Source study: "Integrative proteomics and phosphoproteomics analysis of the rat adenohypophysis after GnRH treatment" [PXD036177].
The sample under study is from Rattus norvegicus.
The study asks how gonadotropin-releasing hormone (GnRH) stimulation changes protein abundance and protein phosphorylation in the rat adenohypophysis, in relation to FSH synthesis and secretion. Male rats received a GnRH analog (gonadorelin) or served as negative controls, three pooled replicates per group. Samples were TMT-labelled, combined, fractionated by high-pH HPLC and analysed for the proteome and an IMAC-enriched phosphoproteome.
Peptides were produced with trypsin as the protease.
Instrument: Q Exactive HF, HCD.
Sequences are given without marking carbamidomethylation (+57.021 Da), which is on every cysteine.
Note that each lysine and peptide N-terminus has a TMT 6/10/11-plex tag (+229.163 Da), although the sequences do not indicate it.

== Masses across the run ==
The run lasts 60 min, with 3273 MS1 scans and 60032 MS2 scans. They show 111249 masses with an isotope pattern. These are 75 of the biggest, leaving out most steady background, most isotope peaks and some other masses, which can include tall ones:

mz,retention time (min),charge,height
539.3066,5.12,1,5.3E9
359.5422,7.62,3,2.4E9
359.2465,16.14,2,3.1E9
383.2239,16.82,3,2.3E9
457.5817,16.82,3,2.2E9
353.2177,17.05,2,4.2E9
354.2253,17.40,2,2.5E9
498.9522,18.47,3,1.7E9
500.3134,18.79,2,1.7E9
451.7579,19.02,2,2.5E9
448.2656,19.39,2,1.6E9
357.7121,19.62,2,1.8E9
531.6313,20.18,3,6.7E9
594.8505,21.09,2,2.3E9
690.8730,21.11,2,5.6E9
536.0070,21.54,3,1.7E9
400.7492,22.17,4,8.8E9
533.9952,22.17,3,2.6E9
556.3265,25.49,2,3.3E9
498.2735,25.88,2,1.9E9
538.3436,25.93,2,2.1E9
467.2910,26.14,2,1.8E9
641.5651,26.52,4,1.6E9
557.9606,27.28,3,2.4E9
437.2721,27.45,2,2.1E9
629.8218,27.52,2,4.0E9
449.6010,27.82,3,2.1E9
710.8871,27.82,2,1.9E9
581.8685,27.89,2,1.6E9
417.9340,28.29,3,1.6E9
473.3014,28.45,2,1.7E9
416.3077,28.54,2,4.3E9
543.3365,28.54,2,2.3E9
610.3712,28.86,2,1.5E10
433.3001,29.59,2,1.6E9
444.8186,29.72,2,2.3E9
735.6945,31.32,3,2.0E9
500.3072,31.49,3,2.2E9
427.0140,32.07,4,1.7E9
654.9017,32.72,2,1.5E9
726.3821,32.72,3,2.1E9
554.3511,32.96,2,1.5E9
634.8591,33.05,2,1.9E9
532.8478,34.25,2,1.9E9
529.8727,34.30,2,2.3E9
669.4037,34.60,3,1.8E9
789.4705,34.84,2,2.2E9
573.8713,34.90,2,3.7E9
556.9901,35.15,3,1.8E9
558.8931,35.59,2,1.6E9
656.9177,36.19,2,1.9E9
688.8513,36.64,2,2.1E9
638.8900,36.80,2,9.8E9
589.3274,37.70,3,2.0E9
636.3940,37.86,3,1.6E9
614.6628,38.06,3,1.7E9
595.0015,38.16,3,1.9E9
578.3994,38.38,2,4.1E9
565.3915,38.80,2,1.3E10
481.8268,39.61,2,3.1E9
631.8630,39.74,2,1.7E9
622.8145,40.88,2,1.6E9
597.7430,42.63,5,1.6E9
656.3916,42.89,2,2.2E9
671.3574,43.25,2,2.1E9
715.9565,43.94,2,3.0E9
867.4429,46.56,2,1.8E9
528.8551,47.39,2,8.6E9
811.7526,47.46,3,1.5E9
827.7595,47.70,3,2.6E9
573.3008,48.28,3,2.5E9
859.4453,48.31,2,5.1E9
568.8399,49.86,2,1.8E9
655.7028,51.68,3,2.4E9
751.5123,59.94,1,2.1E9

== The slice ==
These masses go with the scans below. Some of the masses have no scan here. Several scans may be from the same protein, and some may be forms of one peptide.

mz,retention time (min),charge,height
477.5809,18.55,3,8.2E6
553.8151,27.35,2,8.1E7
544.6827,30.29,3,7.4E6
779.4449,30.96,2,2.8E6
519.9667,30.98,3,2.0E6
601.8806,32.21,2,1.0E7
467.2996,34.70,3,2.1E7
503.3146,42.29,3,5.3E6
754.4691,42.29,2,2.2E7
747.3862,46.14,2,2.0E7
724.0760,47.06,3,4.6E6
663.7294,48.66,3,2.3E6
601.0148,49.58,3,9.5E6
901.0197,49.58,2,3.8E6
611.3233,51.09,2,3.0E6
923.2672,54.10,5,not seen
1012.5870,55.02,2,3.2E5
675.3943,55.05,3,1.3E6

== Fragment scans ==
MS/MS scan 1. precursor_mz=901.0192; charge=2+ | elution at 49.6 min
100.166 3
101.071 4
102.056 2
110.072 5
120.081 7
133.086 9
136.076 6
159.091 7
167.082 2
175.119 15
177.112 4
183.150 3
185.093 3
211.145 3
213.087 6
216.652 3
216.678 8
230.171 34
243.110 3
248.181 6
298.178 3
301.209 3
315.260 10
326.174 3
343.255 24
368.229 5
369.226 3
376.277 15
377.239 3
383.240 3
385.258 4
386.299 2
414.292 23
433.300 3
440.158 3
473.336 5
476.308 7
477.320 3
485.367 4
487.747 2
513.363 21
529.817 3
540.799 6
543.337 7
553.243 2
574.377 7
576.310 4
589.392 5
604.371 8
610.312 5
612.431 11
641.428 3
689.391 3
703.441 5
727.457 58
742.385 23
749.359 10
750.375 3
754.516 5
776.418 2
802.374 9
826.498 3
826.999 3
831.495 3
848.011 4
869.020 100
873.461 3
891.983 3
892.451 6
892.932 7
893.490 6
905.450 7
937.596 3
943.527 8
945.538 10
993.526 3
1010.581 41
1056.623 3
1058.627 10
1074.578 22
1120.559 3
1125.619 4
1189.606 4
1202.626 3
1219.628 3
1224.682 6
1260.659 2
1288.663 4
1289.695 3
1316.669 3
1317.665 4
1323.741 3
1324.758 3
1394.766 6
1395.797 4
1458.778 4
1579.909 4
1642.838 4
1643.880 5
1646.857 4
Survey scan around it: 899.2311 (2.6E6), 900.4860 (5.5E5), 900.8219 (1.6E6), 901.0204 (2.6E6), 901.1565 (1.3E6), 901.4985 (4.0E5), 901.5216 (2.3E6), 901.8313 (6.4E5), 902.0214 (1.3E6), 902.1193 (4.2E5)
Ranking:
1. LAVVDPLFGM(ox)QPIR: 99%
Ions assigned: 101.071 = immonium Q, 120.081 = immonium F, 175.119 = y1, 230.171 = cleaved tag, 315.260 = a1, 326.174 = int(DPL), 343.255 = b1, 368.229 = y3-17, 385.258 = y3, 386.299 = a2, 414.292 = b2, 485.367 = a3, 513.363 = b3, 612.431 = b4, 727.457 = b5, 869.020 = parent-64(2+), 937.596 = b7, 1010.581 = y9-64, 1074.578 = y9, 1189.606 = y10, 1224.682 = y11-64, 1288.663 = y11, 1323.741 = y12-64, 1458.778 = y13

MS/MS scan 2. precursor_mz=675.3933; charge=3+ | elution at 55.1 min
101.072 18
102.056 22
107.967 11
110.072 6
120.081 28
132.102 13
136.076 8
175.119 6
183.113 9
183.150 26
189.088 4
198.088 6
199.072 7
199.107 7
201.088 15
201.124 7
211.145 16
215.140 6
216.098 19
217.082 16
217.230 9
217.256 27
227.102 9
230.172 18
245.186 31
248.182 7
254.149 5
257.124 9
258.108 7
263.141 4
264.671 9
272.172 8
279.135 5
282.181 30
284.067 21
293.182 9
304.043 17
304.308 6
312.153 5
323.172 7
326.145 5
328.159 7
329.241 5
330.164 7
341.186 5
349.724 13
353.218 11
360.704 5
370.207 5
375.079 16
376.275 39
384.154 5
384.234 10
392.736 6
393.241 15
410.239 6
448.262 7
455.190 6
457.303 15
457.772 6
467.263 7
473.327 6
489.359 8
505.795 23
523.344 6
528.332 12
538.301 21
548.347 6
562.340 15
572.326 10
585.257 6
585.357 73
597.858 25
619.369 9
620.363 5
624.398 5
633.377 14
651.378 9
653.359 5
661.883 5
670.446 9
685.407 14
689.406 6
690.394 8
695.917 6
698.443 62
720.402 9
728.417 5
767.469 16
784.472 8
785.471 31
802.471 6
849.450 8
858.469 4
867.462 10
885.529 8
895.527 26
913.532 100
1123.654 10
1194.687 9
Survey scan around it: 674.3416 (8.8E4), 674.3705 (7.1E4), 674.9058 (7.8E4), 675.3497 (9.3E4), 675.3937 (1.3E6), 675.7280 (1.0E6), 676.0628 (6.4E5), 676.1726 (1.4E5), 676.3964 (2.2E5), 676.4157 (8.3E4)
Ranking:
1. VQAGLSQPLAAGGAISELL: 99%
Ions assigned: 101.072 = immonium Q, 102.056 = immonium E, 132.102 = y1, 230.172 = cleaved tag, 245.186 = y2, 257.124 = int(QAG), 282.181 = int(PLA), 312.153 = int(ISE-18), 329.241 = b1, 330.164 = int(ISE), 353.218 = int(PLAA), 370.207 = int(QAGL), 410.239 = int(QPLA), 457.303 = b2, 467.263 = int(PLAAGG), 528.332 = b3, 585.357 = b4, 670.446 = a5, 698.443 = b5, 767.469 = b6-18, 785.471 = b6, 895.527 = b7-18, 913.532 = b7, 1123.654 = b9, 1194.687 = b10

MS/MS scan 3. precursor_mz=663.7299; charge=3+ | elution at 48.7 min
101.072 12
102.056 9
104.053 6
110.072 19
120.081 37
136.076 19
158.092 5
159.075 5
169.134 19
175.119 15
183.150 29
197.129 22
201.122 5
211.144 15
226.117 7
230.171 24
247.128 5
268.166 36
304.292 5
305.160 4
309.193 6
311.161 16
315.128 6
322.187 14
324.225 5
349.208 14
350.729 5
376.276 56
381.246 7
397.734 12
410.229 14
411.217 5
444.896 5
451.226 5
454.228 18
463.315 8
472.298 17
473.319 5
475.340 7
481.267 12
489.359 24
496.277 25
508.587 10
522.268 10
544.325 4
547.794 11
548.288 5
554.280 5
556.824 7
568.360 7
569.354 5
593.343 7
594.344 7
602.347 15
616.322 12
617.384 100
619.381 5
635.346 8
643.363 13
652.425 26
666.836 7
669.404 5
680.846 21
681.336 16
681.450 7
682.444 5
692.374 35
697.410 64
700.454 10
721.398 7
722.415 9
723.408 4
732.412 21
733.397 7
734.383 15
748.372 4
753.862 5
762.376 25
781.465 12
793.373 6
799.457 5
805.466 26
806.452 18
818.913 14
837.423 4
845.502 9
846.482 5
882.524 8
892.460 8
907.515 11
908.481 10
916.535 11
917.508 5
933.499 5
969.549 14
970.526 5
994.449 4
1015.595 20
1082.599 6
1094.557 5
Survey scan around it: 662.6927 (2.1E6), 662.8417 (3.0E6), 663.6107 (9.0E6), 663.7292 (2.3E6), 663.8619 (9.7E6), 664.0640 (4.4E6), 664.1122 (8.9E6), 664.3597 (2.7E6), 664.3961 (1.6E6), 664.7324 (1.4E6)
Ranking:
1. ELPQPLLSTEYLK: 99%
Ions assigned: 101.072 = immonium Q, 102.056 = immonium E, 136.076 = immonium Y, 230.171 = cleaved tag, 376.276 = y1, 472.298 = b2, 489.359 = y2, 544.325 = y12(3+), 569.354 = b3, 652.425 = y3, 697.410 = b4, 781.465 = y4, 882.524 = y5, 969.549 = y6
Likely co-fragmented peptide: IANDHSLNHEYLPILGLAEFR (4+), giving 175.119 = y1, 322.187 = y2, 522.268 = y4, 643.363 = b4, 692.374 = y6, 1015.595 = y9

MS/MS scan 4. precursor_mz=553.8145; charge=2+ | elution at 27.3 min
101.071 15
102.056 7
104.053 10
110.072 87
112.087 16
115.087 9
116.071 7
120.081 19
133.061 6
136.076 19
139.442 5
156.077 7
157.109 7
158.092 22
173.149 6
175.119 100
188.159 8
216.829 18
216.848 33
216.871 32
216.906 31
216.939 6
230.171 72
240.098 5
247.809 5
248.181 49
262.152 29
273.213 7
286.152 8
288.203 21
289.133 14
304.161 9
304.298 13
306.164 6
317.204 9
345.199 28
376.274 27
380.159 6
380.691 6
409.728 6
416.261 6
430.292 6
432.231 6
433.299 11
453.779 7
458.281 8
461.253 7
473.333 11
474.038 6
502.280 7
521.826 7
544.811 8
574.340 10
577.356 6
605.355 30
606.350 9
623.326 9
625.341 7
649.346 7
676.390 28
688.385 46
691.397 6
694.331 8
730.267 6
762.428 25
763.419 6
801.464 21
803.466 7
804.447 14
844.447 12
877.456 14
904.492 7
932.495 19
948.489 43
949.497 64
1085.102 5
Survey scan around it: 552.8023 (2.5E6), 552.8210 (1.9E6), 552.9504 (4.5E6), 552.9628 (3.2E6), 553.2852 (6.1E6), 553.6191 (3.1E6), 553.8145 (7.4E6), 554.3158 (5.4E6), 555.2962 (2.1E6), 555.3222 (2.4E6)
Ranking:
1. DIFAQQR: 98%
Ions assigned: 101.071 = immonium Q, 112.087 = immonium R-17, 120.081 = immonium F, 157.109 = y1-18, 158.092 = y1-17, 175.119 = y1, 230.171 = cleaved tag, 286.152 = y2-17, 317.204 = a1, 345.199 = b1, 430.292 = a2, 458.281 = b2, 502.280 = y4, 544.811 = parent-18(2+), 577.356 = a3, 605.355 = b3, 649.346 = y5, 676.390 = b4, 762.428 = y6, 804.447 = b5, 932.495 = b6

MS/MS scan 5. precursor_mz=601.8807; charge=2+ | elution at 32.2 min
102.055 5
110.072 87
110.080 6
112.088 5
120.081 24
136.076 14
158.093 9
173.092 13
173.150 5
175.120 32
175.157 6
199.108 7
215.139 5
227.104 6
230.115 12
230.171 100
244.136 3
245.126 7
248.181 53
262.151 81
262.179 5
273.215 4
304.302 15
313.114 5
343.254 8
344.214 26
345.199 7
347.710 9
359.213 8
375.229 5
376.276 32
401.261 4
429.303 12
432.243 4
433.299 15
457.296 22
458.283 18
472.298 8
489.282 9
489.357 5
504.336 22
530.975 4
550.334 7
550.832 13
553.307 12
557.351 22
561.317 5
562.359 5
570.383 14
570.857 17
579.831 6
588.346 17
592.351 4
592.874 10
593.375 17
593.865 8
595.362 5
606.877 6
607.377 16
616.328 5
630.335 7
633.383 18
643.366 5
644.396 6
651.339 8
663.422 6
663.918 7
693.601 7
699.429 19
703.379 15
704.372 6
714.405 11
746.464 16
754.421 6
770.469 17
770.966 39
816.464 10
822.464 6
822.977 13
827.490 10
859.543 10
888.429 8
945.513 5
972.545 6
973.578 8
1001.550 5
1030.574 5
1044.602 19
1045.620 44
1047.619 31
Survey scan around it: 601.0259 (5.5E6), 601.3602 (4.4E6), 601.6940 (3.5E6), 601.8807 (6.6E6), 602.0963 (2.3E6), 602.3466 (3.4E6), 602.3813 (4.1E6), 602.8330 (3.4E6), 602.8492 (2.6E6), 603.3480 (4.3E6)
Ranking:
1. NLLEAGK: 99%
Ions assigned: 102.055 = immonium E, 230.171 = cleaved tag, 344.214 = b1, 376.276 = y1, 429.303 = a2, 433.299 = y2, 457.296 = b2, 504.336 = y3, 570.383 = b3, 592.874 = parent-18(2+), 593.375 = parent-17(2+), 633.383 = y4, 699.429 = b4, 746.464 = y5, 770.469 = b5, 827.490 = b6, 859.543 = y6

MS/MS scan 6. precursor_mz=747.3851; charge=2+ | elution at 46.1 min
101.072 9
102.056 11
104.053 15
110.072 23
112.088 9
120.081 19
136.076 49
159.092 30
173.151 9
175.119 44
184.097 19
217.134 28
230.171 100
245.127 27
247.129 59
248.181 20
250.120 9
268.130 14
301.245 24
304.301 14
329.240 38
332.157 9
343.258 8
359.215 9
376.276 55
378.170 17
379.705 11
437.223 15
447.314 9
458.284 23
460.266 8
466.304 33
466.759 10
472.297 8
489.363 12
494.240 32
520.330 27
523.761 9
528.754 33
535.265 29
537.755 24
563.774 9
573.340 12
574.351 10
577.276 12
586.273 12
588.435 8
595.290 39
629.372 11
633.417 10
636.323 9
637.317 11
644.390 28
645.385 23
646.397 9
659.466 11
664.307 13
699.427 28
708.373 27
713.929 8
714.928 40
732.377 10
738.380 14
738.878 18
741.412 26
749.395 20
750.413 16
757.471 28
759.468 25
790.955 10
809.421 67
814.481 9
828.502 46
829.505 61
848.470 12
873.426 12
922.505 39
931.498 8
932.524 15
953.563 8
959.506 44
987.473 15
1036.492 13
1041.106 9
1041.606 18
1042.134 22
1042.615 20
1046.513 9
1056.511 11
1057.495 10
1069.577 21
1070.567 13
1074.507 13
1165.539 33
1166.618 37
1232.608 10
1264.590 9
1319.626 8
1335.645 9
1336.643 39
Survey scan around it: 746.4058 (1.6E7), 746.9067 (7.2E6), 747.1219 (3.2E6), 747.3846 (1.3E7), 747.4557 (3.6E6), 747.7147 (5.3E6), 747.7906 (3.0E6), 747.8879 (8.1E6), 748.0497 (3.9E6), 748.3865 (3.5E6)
Ranking:
1. VEQLMEWSSR: 99%
Ions assigned: 101.072 = immonium Q, 102.056 = immonium E, 104.053 = immonium M, 112.088 = immonium R-17, 159.092 = immonium W, 175.119 = y1, 230.171 = cleaved tag, 245.127 = y2-17, 301.245 = a1, 329.240 = b1, 332.157 = y3-17, 458.284 = b2, 535.265 = y4, 664.307 = y5, 699.427 = b4, 738.380 = parent-18(2+), 738.878 = parent-17(2+), 959.506 = b6, 1036.492 = y8, 1165.539 = y9

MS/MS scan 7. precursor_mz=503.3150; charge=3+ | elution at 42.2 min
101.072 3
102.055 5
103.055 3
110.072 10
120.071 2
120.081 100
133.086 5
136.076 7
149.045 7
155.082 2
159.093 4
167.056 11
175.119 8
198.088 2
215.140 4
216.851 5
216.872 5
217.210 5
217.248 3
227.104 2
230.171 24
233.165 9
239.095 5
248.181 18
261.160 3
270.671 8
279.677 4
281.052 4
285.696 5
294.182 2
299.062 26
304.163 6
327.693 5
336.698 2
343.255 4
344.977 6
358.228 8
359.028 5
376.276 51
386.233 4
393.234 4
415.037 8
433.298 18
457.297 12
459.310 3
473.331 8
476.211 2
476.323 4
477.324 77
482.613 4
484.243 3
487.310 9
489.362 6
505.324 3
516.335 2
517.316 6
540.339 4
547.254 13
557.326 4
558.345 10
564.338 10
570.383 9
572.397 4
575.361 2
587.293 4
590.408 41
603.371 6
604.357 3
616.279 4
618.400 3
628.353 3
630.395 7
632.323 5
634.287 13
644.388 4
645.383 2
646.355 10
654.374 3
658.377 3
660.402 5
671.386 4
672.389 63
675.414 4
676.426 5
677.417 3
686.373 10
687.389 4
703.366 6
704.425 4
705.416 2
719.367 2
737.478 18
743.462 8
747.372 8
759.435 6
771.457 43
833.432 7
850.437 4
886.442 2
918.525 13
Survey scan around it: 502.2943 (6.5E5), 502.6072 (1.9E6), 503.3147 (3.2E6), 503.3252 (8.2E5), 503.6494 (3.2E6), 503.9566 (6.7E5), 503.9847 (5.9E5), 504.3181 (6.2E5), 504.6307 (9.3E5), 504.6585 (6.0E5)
Ranking:
1. QVTNVFITK: 99%
Ions assigned: 101.072 = immonium Q, 120.081 = immonium F, 215.140 = int(IT), 230.171 = cleaved tag, 233.165 = int(FI-28), 261.160 = int(FI), 358.228 = b1, 376.276 = y1, 457.297 = b2, 459.310 = y2-18, 477.324 = y2, 517.316 = y7-18(2+), 540.339 = b3-18, 558.345 = b3, 572.397 = y3-18, 590.408 = y3, 654.374 = b4-18, 672.389 = b4, 737.478 = y4, 743.462 = a5, 771.457 = b5, 918.525 = b6
Likely co-fragmented peptide: DSDSILETLQR (3+), giving 175.119 = y1, 547.254 = b3, 634.287 = b4, 646.355 = y5, 747.372 = b5, 759.435 = y6

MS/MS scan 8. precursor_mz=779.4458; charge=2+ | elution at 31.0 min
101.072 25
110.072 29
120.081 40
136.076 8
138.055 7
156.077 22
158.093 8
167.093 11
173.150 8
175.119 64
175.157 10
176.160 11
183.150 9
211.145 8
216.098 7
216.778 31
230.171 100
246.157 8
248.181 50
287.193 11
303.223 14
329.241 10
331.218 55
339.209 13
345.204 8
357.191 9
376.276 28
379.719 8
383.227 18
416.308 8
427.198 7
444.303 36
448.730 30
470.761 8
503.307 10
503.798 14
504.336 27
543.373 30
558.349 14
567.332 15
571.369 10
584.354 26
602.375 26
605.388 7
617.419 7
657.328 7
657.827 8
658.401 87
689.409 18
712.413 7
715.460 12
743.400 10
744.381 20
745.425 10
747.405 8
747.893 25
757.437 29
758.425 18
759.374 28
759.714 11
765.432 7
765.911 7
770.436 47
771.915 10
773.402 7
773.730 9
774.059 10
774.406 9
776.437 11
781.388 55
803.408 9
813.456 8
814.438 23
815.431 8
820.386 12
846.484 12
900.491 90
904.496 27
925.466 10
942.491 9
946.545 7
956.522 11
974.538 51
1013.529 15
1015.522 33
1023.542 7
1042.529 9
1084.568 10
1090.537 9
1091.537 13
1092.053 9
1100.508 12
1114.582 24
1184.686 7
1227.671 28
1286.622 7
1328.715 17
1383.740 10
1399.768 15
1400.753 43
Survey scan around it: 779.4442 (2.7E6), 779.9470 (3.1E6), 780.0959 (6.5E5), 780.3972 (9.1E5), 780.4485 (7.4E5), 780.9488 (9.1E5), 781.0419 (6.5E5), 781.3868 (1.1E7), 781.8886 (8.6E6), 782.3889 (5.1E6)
Ranking:
1. TLVDSTQPLQAR: 99%
Ions assigned: 101.072 = immonium Q, 158.093 = y1-17, 175.119 = y1, 230.171 = cleaved tag, 246.157 = y2, 303.223 = a1, 331.218 = b1, 357.191 = y3-17, 416.308 = a2, 444.303 = b2, 543.373 = b3, 567.332 = y5-17, 584.354 = y5, 658.401 = b4, 712.413 = y6, 745.425 = b5, 770.436 = parent-18(2+), 813.456 = y7, 846.484 = b6, 900.491 = y8, 946.545 = a7, 956.522 = b7-18, 974.538 = b7, 1015.522 = y9, 1114.582 = y10, 1184.686 = b9, 1227.671 = y11

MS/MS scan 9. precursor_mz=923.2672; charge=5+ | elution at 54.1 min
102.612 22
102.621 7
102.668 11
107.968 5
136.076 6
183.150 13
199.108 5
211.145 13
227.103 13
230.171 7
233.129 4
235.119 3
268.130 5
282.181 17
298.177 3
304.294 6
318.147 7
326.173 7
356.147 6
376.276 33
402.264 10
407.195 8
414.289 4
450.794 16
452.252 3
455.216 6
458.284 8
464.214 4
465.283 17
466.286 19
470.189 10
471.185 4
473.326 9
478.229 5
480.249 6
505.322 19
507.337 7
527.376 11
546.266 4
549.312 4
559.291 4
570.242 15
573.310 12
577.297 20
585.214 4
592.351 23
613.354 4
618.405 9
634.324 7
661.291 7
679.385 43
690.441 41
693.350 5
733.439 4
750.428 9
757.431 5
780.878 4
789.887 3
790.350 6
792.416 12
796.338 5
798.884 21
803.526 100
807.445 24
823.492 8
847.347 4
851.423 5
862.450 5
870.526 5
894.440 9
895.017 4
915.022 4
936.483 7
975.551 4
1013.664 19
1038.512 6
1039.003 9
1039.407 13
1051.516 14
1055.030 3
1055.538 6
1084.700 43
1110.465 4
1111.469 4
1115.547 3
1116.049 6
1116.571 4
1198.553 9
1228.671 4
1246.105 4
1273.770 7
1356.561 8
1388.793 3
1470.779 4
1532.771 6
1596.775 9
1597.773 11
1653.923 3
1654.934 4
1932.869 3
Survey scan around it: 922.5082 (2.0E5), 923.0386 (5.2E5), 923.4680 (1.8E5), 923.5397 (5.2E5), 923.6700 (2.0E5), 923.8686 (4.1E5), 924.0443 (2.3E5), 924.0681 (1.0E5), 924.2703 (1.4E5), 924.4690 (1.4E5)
Ranking:
1. ALLYLPIAPEVEDPEENPYGPPPDAVPTSLM(ox)DEGASSEK: 99%
Ions assigned: 136.076 = immonium Y, 183.150 = int(LP-28), 199.108 = int(PT), 211.145 = int(LP), 227.103 = int(PE), 230.171 = cleaved tag, 282.181 = int(PIA), 298.177 = int(VPT), 318.147 = int(PYG), 326.173 = int(PEV), 356.147 = int(PEE), 376.276 = y1, 407.195 = int(PPPD), 414.289 = b2, 455.216 = int(PEVE), 470.189 = int(PEEN), 478.229 = int(PPPDA), 480.249 = int(PPDAV), 505.322 = y2, 527.376 = b3, 570.242 = int(PEVED), 577.297 = int(PPPDAV), 592.351 = y3, 661.291 = int(PTSLM(ox)D), 679.385 = y4, 690.441 = b4, 750.428 = y5, 789.887 = y13-18(2+), 798.884 = y13(2+), 803.526 = b5, 807.445 = y6, 936.483 = y7, 1013.664 = b7, 1038.512 = y18(2+), 1051.516 = y8, 1084.700 = b8, 1115.547 = y20(2+), 1116.049 = y20(2+) M+1, 1198.553 = y9, 1532.771 = y13-64, 1596.775 = y13, 1597.773 = y13 M+1, 1653.923 = b13, 1654.934 = b13 M+1

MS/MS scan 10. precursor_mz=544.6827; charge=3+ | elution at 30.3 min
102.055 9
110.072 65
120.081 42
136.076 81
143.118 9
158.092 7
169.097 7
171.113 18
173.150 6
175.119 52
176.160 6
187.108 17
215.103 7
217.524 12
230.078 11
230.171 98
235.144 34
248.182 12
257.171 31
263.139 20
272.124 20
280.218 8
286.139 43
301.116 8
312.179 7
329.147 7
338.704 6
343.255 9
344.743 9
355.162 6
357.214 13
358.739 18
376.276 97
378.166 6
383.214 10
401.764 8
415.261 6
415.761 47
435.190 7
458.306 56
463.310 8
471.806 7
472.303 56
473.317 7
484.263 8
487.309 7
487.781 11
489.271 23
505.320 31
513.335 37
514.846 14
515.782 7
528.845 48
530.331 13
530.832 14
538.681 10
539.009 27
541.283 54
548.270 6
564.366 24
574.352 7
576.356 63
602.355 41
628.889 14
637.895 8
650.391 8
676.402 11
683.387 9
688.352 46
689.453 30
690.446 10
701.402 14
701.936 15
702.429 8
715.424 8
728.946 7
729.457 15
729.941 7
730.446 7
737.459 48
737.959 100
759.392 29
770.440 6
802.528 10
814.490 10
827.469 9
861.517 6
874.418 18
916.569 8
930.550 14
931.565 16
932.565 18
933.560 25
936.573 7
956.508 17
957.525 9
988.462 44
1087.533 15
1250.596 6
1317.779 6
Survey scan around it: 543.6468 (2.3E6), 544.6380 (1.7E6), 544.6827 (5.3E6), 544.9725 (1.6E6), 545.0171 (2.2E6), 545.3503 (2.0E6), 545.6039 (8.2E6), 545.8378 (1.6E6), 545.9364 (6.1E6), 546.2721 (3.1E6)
Ranking:
1. KENLLAEK: 99%
Ions assigned: 102.055 = immonium E, 230.171 = cleaved tag, 358.739 = b2(2+), 376.276 = y1, 401.764 = y5(2+), 415.761 = b3(2+), 472.303 = b4(2+), 487.309 = y2-18, 505.320 = y2, 528.845 = b5(2+), 538.681 = parent-18(3+), 539.009 = parent-17(3+), 564.366 = b6(2+), 576.356 = y3, 628.889 = b7(2+), 802.528 = y5, 916.569 = y6
Likely co-fragmented peptide: MQLPAGEYHK (3+), giving 489.271 = b2, 513.335 = y2, 602.355 = b3, 676.402 = y3, 770.440 = b5, 827.469 = b6, 956.508 = b7

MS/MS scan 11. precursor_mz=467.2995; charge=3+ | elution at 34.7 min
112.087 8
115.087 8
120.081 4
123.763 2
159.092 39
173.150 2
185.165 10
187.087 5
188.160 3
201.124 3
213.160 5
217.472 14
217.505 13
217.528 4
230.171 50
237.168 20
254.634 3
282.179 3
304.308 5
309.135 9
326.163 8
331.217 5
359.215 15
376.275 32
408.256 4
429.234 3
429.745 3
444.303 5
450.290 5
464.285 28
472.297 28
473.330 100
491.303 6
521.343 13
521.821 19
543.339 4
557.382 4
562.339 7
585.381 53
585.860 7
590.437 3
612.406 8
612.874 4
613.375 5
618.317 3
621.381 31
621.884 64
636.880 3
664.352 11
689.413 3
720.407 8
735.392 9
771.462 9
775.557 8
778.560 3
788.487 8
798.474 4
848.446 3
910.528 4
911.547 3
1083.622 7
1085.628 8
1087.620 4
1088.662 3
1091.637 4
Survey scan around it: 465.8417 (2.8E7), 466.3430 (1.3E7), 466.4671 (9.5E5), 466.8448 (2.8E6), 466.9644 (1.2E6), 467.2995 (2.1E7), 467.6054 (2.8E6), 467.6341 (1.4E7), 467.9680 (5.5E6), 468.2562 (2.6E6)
Ranking:
1. EILWRPK: 99%
Ions assigned: 112.087 = immonium R-17, 159.092 = immonium W, 230.171 = cleaved tag, 237.168 = y2(2+), 331.217 = a1, 359.215 = b1, 376.275 = y1, 408.256 = y4(2+), 444.303 = a2, 464.285 = b5(2+), 472.297 = b2, 473.330 = y2, 521.343 = y6(2+), 557.382 = a3, 585.381 = b3, 612.406 = y3-17, 771.462 = b4, 910.528 = b5-17

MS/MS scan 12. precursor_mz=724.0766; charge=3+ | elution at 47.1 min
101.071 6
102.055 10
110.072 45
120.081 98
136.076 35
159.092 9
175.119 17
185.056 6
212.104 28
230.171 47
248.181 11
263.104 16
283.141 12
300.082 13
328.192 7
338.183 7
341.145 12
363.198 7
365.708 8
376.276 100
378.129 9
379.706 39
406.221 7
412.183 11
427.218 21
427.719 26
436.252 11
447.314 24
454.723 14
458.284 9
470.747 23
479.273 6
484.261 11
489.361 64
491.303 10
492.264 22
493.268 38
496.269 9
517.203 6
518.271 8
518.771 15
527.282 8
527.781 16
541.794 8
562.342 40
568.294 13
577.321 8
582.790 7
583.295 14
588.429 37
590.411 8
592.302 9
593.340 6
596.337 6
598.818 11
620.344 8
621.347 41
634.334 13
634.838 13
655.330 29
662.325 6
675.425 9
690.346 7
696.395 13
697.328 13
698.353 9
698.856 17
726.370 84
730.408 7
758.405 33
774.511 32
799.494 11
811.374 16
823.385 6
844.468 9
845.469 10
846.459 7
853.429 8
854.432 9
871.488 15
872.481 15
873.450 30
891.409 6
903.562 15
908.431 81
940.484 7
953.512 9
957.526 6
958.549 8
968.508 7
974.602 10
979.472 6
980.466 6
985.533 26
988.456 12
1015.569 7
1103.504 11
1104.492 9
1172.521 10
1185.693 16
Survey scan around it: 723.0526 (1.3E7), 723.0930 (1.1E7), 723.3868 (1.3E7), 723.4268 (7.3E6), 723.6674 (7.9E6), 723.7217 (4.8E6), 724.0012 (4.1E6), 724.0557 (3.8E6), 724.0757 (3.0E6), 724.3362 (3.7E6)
Ranking:
1. DLYHLNPNAEWVIK: 99%
Ions assigned: 102.055 = immonium E, 110.072 = immonium H, 136.076 = immonium Y, 159.092 = immonium W, 230.171 = cleaved tag, 283.141 = int(PNA), 376.276 = y1, 379.706 = b4(2+), 412.183 = int(PNAE), 436.252 = b5(2+), 458.284 = b2, 484.261 = b6-18(2+), 489.361 = y2, 493.268 = b6(2+), 541.794 = b7(2+), 588.429 = y3, 593.340 = y8(2+), 598.818 = b8(2+), 621.347 = b3, 634.334 = b9(2+), 634.838 = b9(2+) M+1, 690.346 = b10-17(2+), 697.328 = int(PNAEWV), 698.856 = b10(2+), 730.408 = a4, 758.405 = b4, 774.511 = y4, 871.488 = b5, 903.562 = y5, 968.508 = b6-17, 974.602 = y6, 985.533 = b6, 1185.693 = y8

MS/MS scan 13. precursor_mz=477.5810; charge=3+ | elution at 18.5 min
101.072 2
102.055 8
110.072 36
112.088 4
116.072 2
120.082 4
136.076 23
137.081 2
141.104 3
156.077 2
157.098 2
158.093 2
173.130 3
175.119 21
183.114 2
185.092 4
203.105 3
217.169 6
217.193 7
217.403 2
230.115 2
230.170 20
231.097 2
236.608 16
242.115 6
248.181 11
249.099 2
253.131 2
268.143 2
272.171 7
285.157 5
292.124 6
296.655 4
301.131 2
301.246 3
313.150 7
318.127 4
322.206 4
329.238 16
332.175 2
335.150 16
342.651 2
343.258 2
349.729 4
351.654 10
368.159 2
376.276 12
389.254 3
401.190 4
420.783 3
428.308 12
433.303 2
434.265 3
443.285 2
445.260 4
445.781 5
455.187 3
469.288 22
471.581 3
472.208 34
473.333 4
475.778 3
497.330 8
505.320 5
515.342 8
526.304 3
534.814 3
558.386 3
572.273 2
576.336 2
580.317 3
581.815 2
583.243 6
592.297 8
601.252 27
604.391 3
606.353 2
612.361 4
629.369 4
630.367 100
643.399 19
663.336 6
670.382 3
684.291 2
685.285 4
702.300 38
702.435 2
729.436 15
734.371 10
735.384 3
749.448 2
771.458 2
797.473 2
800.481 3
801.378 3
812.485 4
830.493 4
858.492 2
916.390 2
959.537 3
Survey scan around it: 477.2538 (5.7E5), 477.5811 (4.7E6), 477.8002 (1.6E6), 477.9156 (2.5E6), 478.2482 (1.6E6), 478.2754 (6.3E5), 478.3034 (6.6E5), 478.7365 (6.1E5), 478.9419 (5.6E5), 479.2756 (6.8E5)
Ranking:
1. VVSDVTEHCR: 99%
Ions assigned: 102.055 = immonium E, 110.072 = immonium H, 112.088 = immonium R-17, 158.093 = y1-17, 175.119 = y1, 203.105 = int(TE-28), 230.170 = cleaved tag, 231.097 = int(TE), 236.608 = y3(2+), 292.124 = y4-18(2+), 301.131 = y4(2+), 301.246 = a1, 318.127 = y2-17, 329.238 = b1, 335.150 = y2, 342.651 = y5-18(2+), 351.654 = y5(2+), 368.159 = int(TEH), 401.190 = y6(2+), 428.308 = b2, 455.187 = y3-17, 471.581 = parent-18(3+), 472.208 = y3, 497.330 = b3-18, 515.342 = b3, 583.243 = y4-18, 601.252 = y4, 612.361 = b4-18, 630.367 = b4, 684.291 = y5-18, 702.300 = y5, 729.436 = b5, 916.390 = y7

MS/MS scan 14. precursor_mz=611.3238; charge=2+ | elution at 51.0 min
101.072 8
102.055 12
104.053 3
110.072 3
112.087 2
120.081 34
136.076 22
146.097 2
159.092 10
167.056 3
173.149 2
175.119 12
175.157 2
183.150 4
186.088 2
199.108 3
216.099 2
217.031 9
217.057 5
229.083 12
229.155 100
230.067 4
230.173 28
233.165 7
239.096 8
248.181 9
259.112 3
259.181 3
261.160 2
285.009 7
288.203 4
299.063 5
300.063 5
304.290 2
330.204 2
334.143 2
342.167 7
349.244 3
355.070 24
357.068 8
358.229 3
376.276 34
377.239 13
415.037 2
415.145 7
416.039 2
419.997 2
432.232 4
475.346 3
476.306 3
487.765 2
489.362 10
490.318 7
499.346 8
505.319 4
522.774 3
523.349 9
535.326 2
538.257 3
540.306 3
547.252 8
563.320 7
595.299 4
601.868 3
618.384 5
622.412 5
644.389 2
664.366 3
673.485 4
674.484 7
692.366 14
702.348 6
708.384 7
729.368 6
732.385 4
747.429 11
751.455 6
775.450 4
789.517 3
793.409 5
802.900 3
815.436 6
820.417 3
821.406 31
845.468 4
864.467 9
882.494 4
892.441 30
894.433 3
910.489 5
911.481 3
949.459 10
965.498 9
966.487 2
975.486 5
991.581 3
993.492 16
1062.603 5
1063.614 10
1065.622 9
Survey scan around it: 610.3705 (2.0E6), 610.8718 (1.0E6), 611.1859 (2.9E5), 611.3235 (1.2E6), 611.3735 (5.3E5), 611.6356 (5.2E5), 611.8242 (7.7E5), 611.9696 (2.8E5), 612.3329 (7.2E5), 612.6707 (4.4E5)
Ranking:
1. FWEEATPL: 98%
Ions assigned: 102.055 = immonium E, 120.081 = immonium F, 159.092 = immonium W, 229.155 = y2, 230.173 = cleaved tag, 330.204 = y3, 349.244 = a1, 377.239 = b1, 535.326 = a2, 563.320 = b2, 664.366 = a3, 692.366 = b3, 793.409 = a4, 821.406 = b4, 892.441 = b5, 965.498 = a6, 975.486 = b6-18, 993.492 = b6

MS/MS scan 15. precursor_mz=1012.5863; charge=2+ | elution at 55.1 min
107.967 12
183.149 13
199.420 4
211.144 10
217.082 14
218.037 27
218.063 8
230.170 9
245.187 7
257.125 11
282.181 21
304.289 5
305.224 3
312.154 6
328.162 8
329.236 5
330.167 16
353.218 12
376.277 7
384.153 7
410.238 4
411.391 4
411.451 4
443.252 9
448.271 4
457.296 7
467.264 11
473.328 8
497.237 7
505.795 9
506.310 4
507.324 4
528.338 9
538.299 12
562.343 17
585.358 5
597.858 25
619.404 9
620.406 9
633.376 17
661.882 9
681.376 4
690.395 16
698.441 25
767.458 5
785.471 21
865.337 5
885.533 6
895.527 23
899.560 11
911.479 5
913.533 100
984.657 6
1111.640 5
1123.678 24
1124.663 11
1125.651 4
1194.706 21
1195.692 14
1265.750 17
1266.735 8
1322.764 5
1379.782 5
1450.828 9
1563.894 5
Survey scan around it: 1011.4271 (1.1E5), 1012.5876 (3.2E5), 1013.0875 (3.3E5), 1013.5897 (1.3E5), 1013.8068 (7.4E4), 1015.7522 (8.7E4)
Same neutral mass as scan 2, at another charge and at about the same time. Recurring here: that scan's b3, b4, b5, b6, b7, b9, b10 and y2.
Ranking:
1. VQAGLSQPLAAGGAISELL: 99%
Ions assigned: 183.149 = int(PL-28), 211.144 = int(PL), 217.082 = int(SE), 230.170 = cleaved tag, 245.187 = y2, 257.125 = int(QAG), 282.181 = int(PLA), 312.154 = int(ISE-18), 329.236 = b1, 330.167 = int(ISE), 353.218 = int(PLAA), 410.238 = int(QPLA), 443.252 = y4-18, 457.296 = b2, 467.264 = int(PLAAGG), 528.338 = b3, 585.358 = b4, 698.441 = b5, 767.458 = b6-18, 785.471 = b6, 885.533 = a7, 895.527 = b7-18, 913.533 = b7, 1111.640 = y12, 1123.678 = b9, 1194.706 = b10, 1265.750 = b11, 1322.764 = b12, 1379.782 = b13, 1450.828 = b14, 1563.894 = b15

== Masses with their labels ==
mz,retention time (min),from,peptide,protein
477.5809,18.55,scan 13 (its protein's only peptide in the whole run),VVSDVTEHCR,Txndc16 (rests on one peptide)
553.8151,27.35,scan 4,DIFAQQR,Arhgap18
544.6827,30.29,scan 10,KENLLAEK,Tusc3
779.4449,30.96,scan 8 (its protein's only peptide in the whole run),TLVDSTQPLQAR,Dohh (rests on one peptide)
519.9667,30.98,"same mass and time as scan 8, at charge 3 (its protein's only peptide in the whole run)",TLVDSTQPLQAR,Dohh (rests on one peptide)
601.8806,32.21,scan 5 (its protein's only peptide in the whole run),NLLEAGK,Rbm28 (rests on one peptide)
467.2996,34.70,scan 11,EILWRPK,Asns
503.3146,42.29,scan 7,QVTNVFITK,Enpp5
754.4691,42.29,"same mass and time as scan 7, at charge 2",QVTNVFITK,Enpp5
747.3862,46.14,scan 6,VEQLMEWSSR,Tusc3
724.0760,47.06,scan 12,DLYHLNPNAEWVIK,Arhgap18
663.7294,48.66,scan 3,ELPQPLLSTEYLK,Arhgap18
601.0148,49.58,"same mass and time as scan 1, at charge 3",LAVVDPLFGM(ox)QPIR,Asns
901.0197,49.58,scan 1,LAVVDPLFGM(ox)QPIR,Asns
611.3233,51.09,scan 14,FWEEATPL,Enpp5
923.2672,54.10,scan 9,ALLYLPIAPEVEDPEENPYGPPPDAVPTSLM(ox)DEGASSEK,Rbbp5
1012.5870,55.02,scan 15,VQAGLSQPLAAGGAISELL,Rbbp5
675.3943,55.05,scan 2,VQAGLSQPLAAGGAISELL,Rbbp5

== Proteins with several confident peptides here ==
- Scans 1 and 11: 2 peptides of Asparagine synthetase [glutamine-hydrolyzing] (Asns, P49088). These scans cover residues 50-63 and 461-467 of its 561 residues.
- Scans 2, 9 and 15: 2 peptides of Retinoblastoma-binding protein 5 (Rbbp5, A6IC52). These scans cover residues 398-436 and 520-538 of its 538 residues.
- Scans 3, 4 and 12: 3 peptides of Rho GTPase-activating protein 18 (Arhgap18, A6JPF6). These scans cover residues 172-178, 411-423 and 648-661 of its 665 residues.
- Scans 6 and 10: 2 peptides of Tumor suppressor candidate 3 (Tusc3, A0A0G2KAE2). These scans cover residues 45-62 of its 348 residues.
- Scans 7 and 14: 2 peptides of Ectonucleotide pyrophosphatase/phosphodiesterase family member 5 (Enpp5, P84039). These scans cover residues 63-71 and 116-123 of its 477 residues.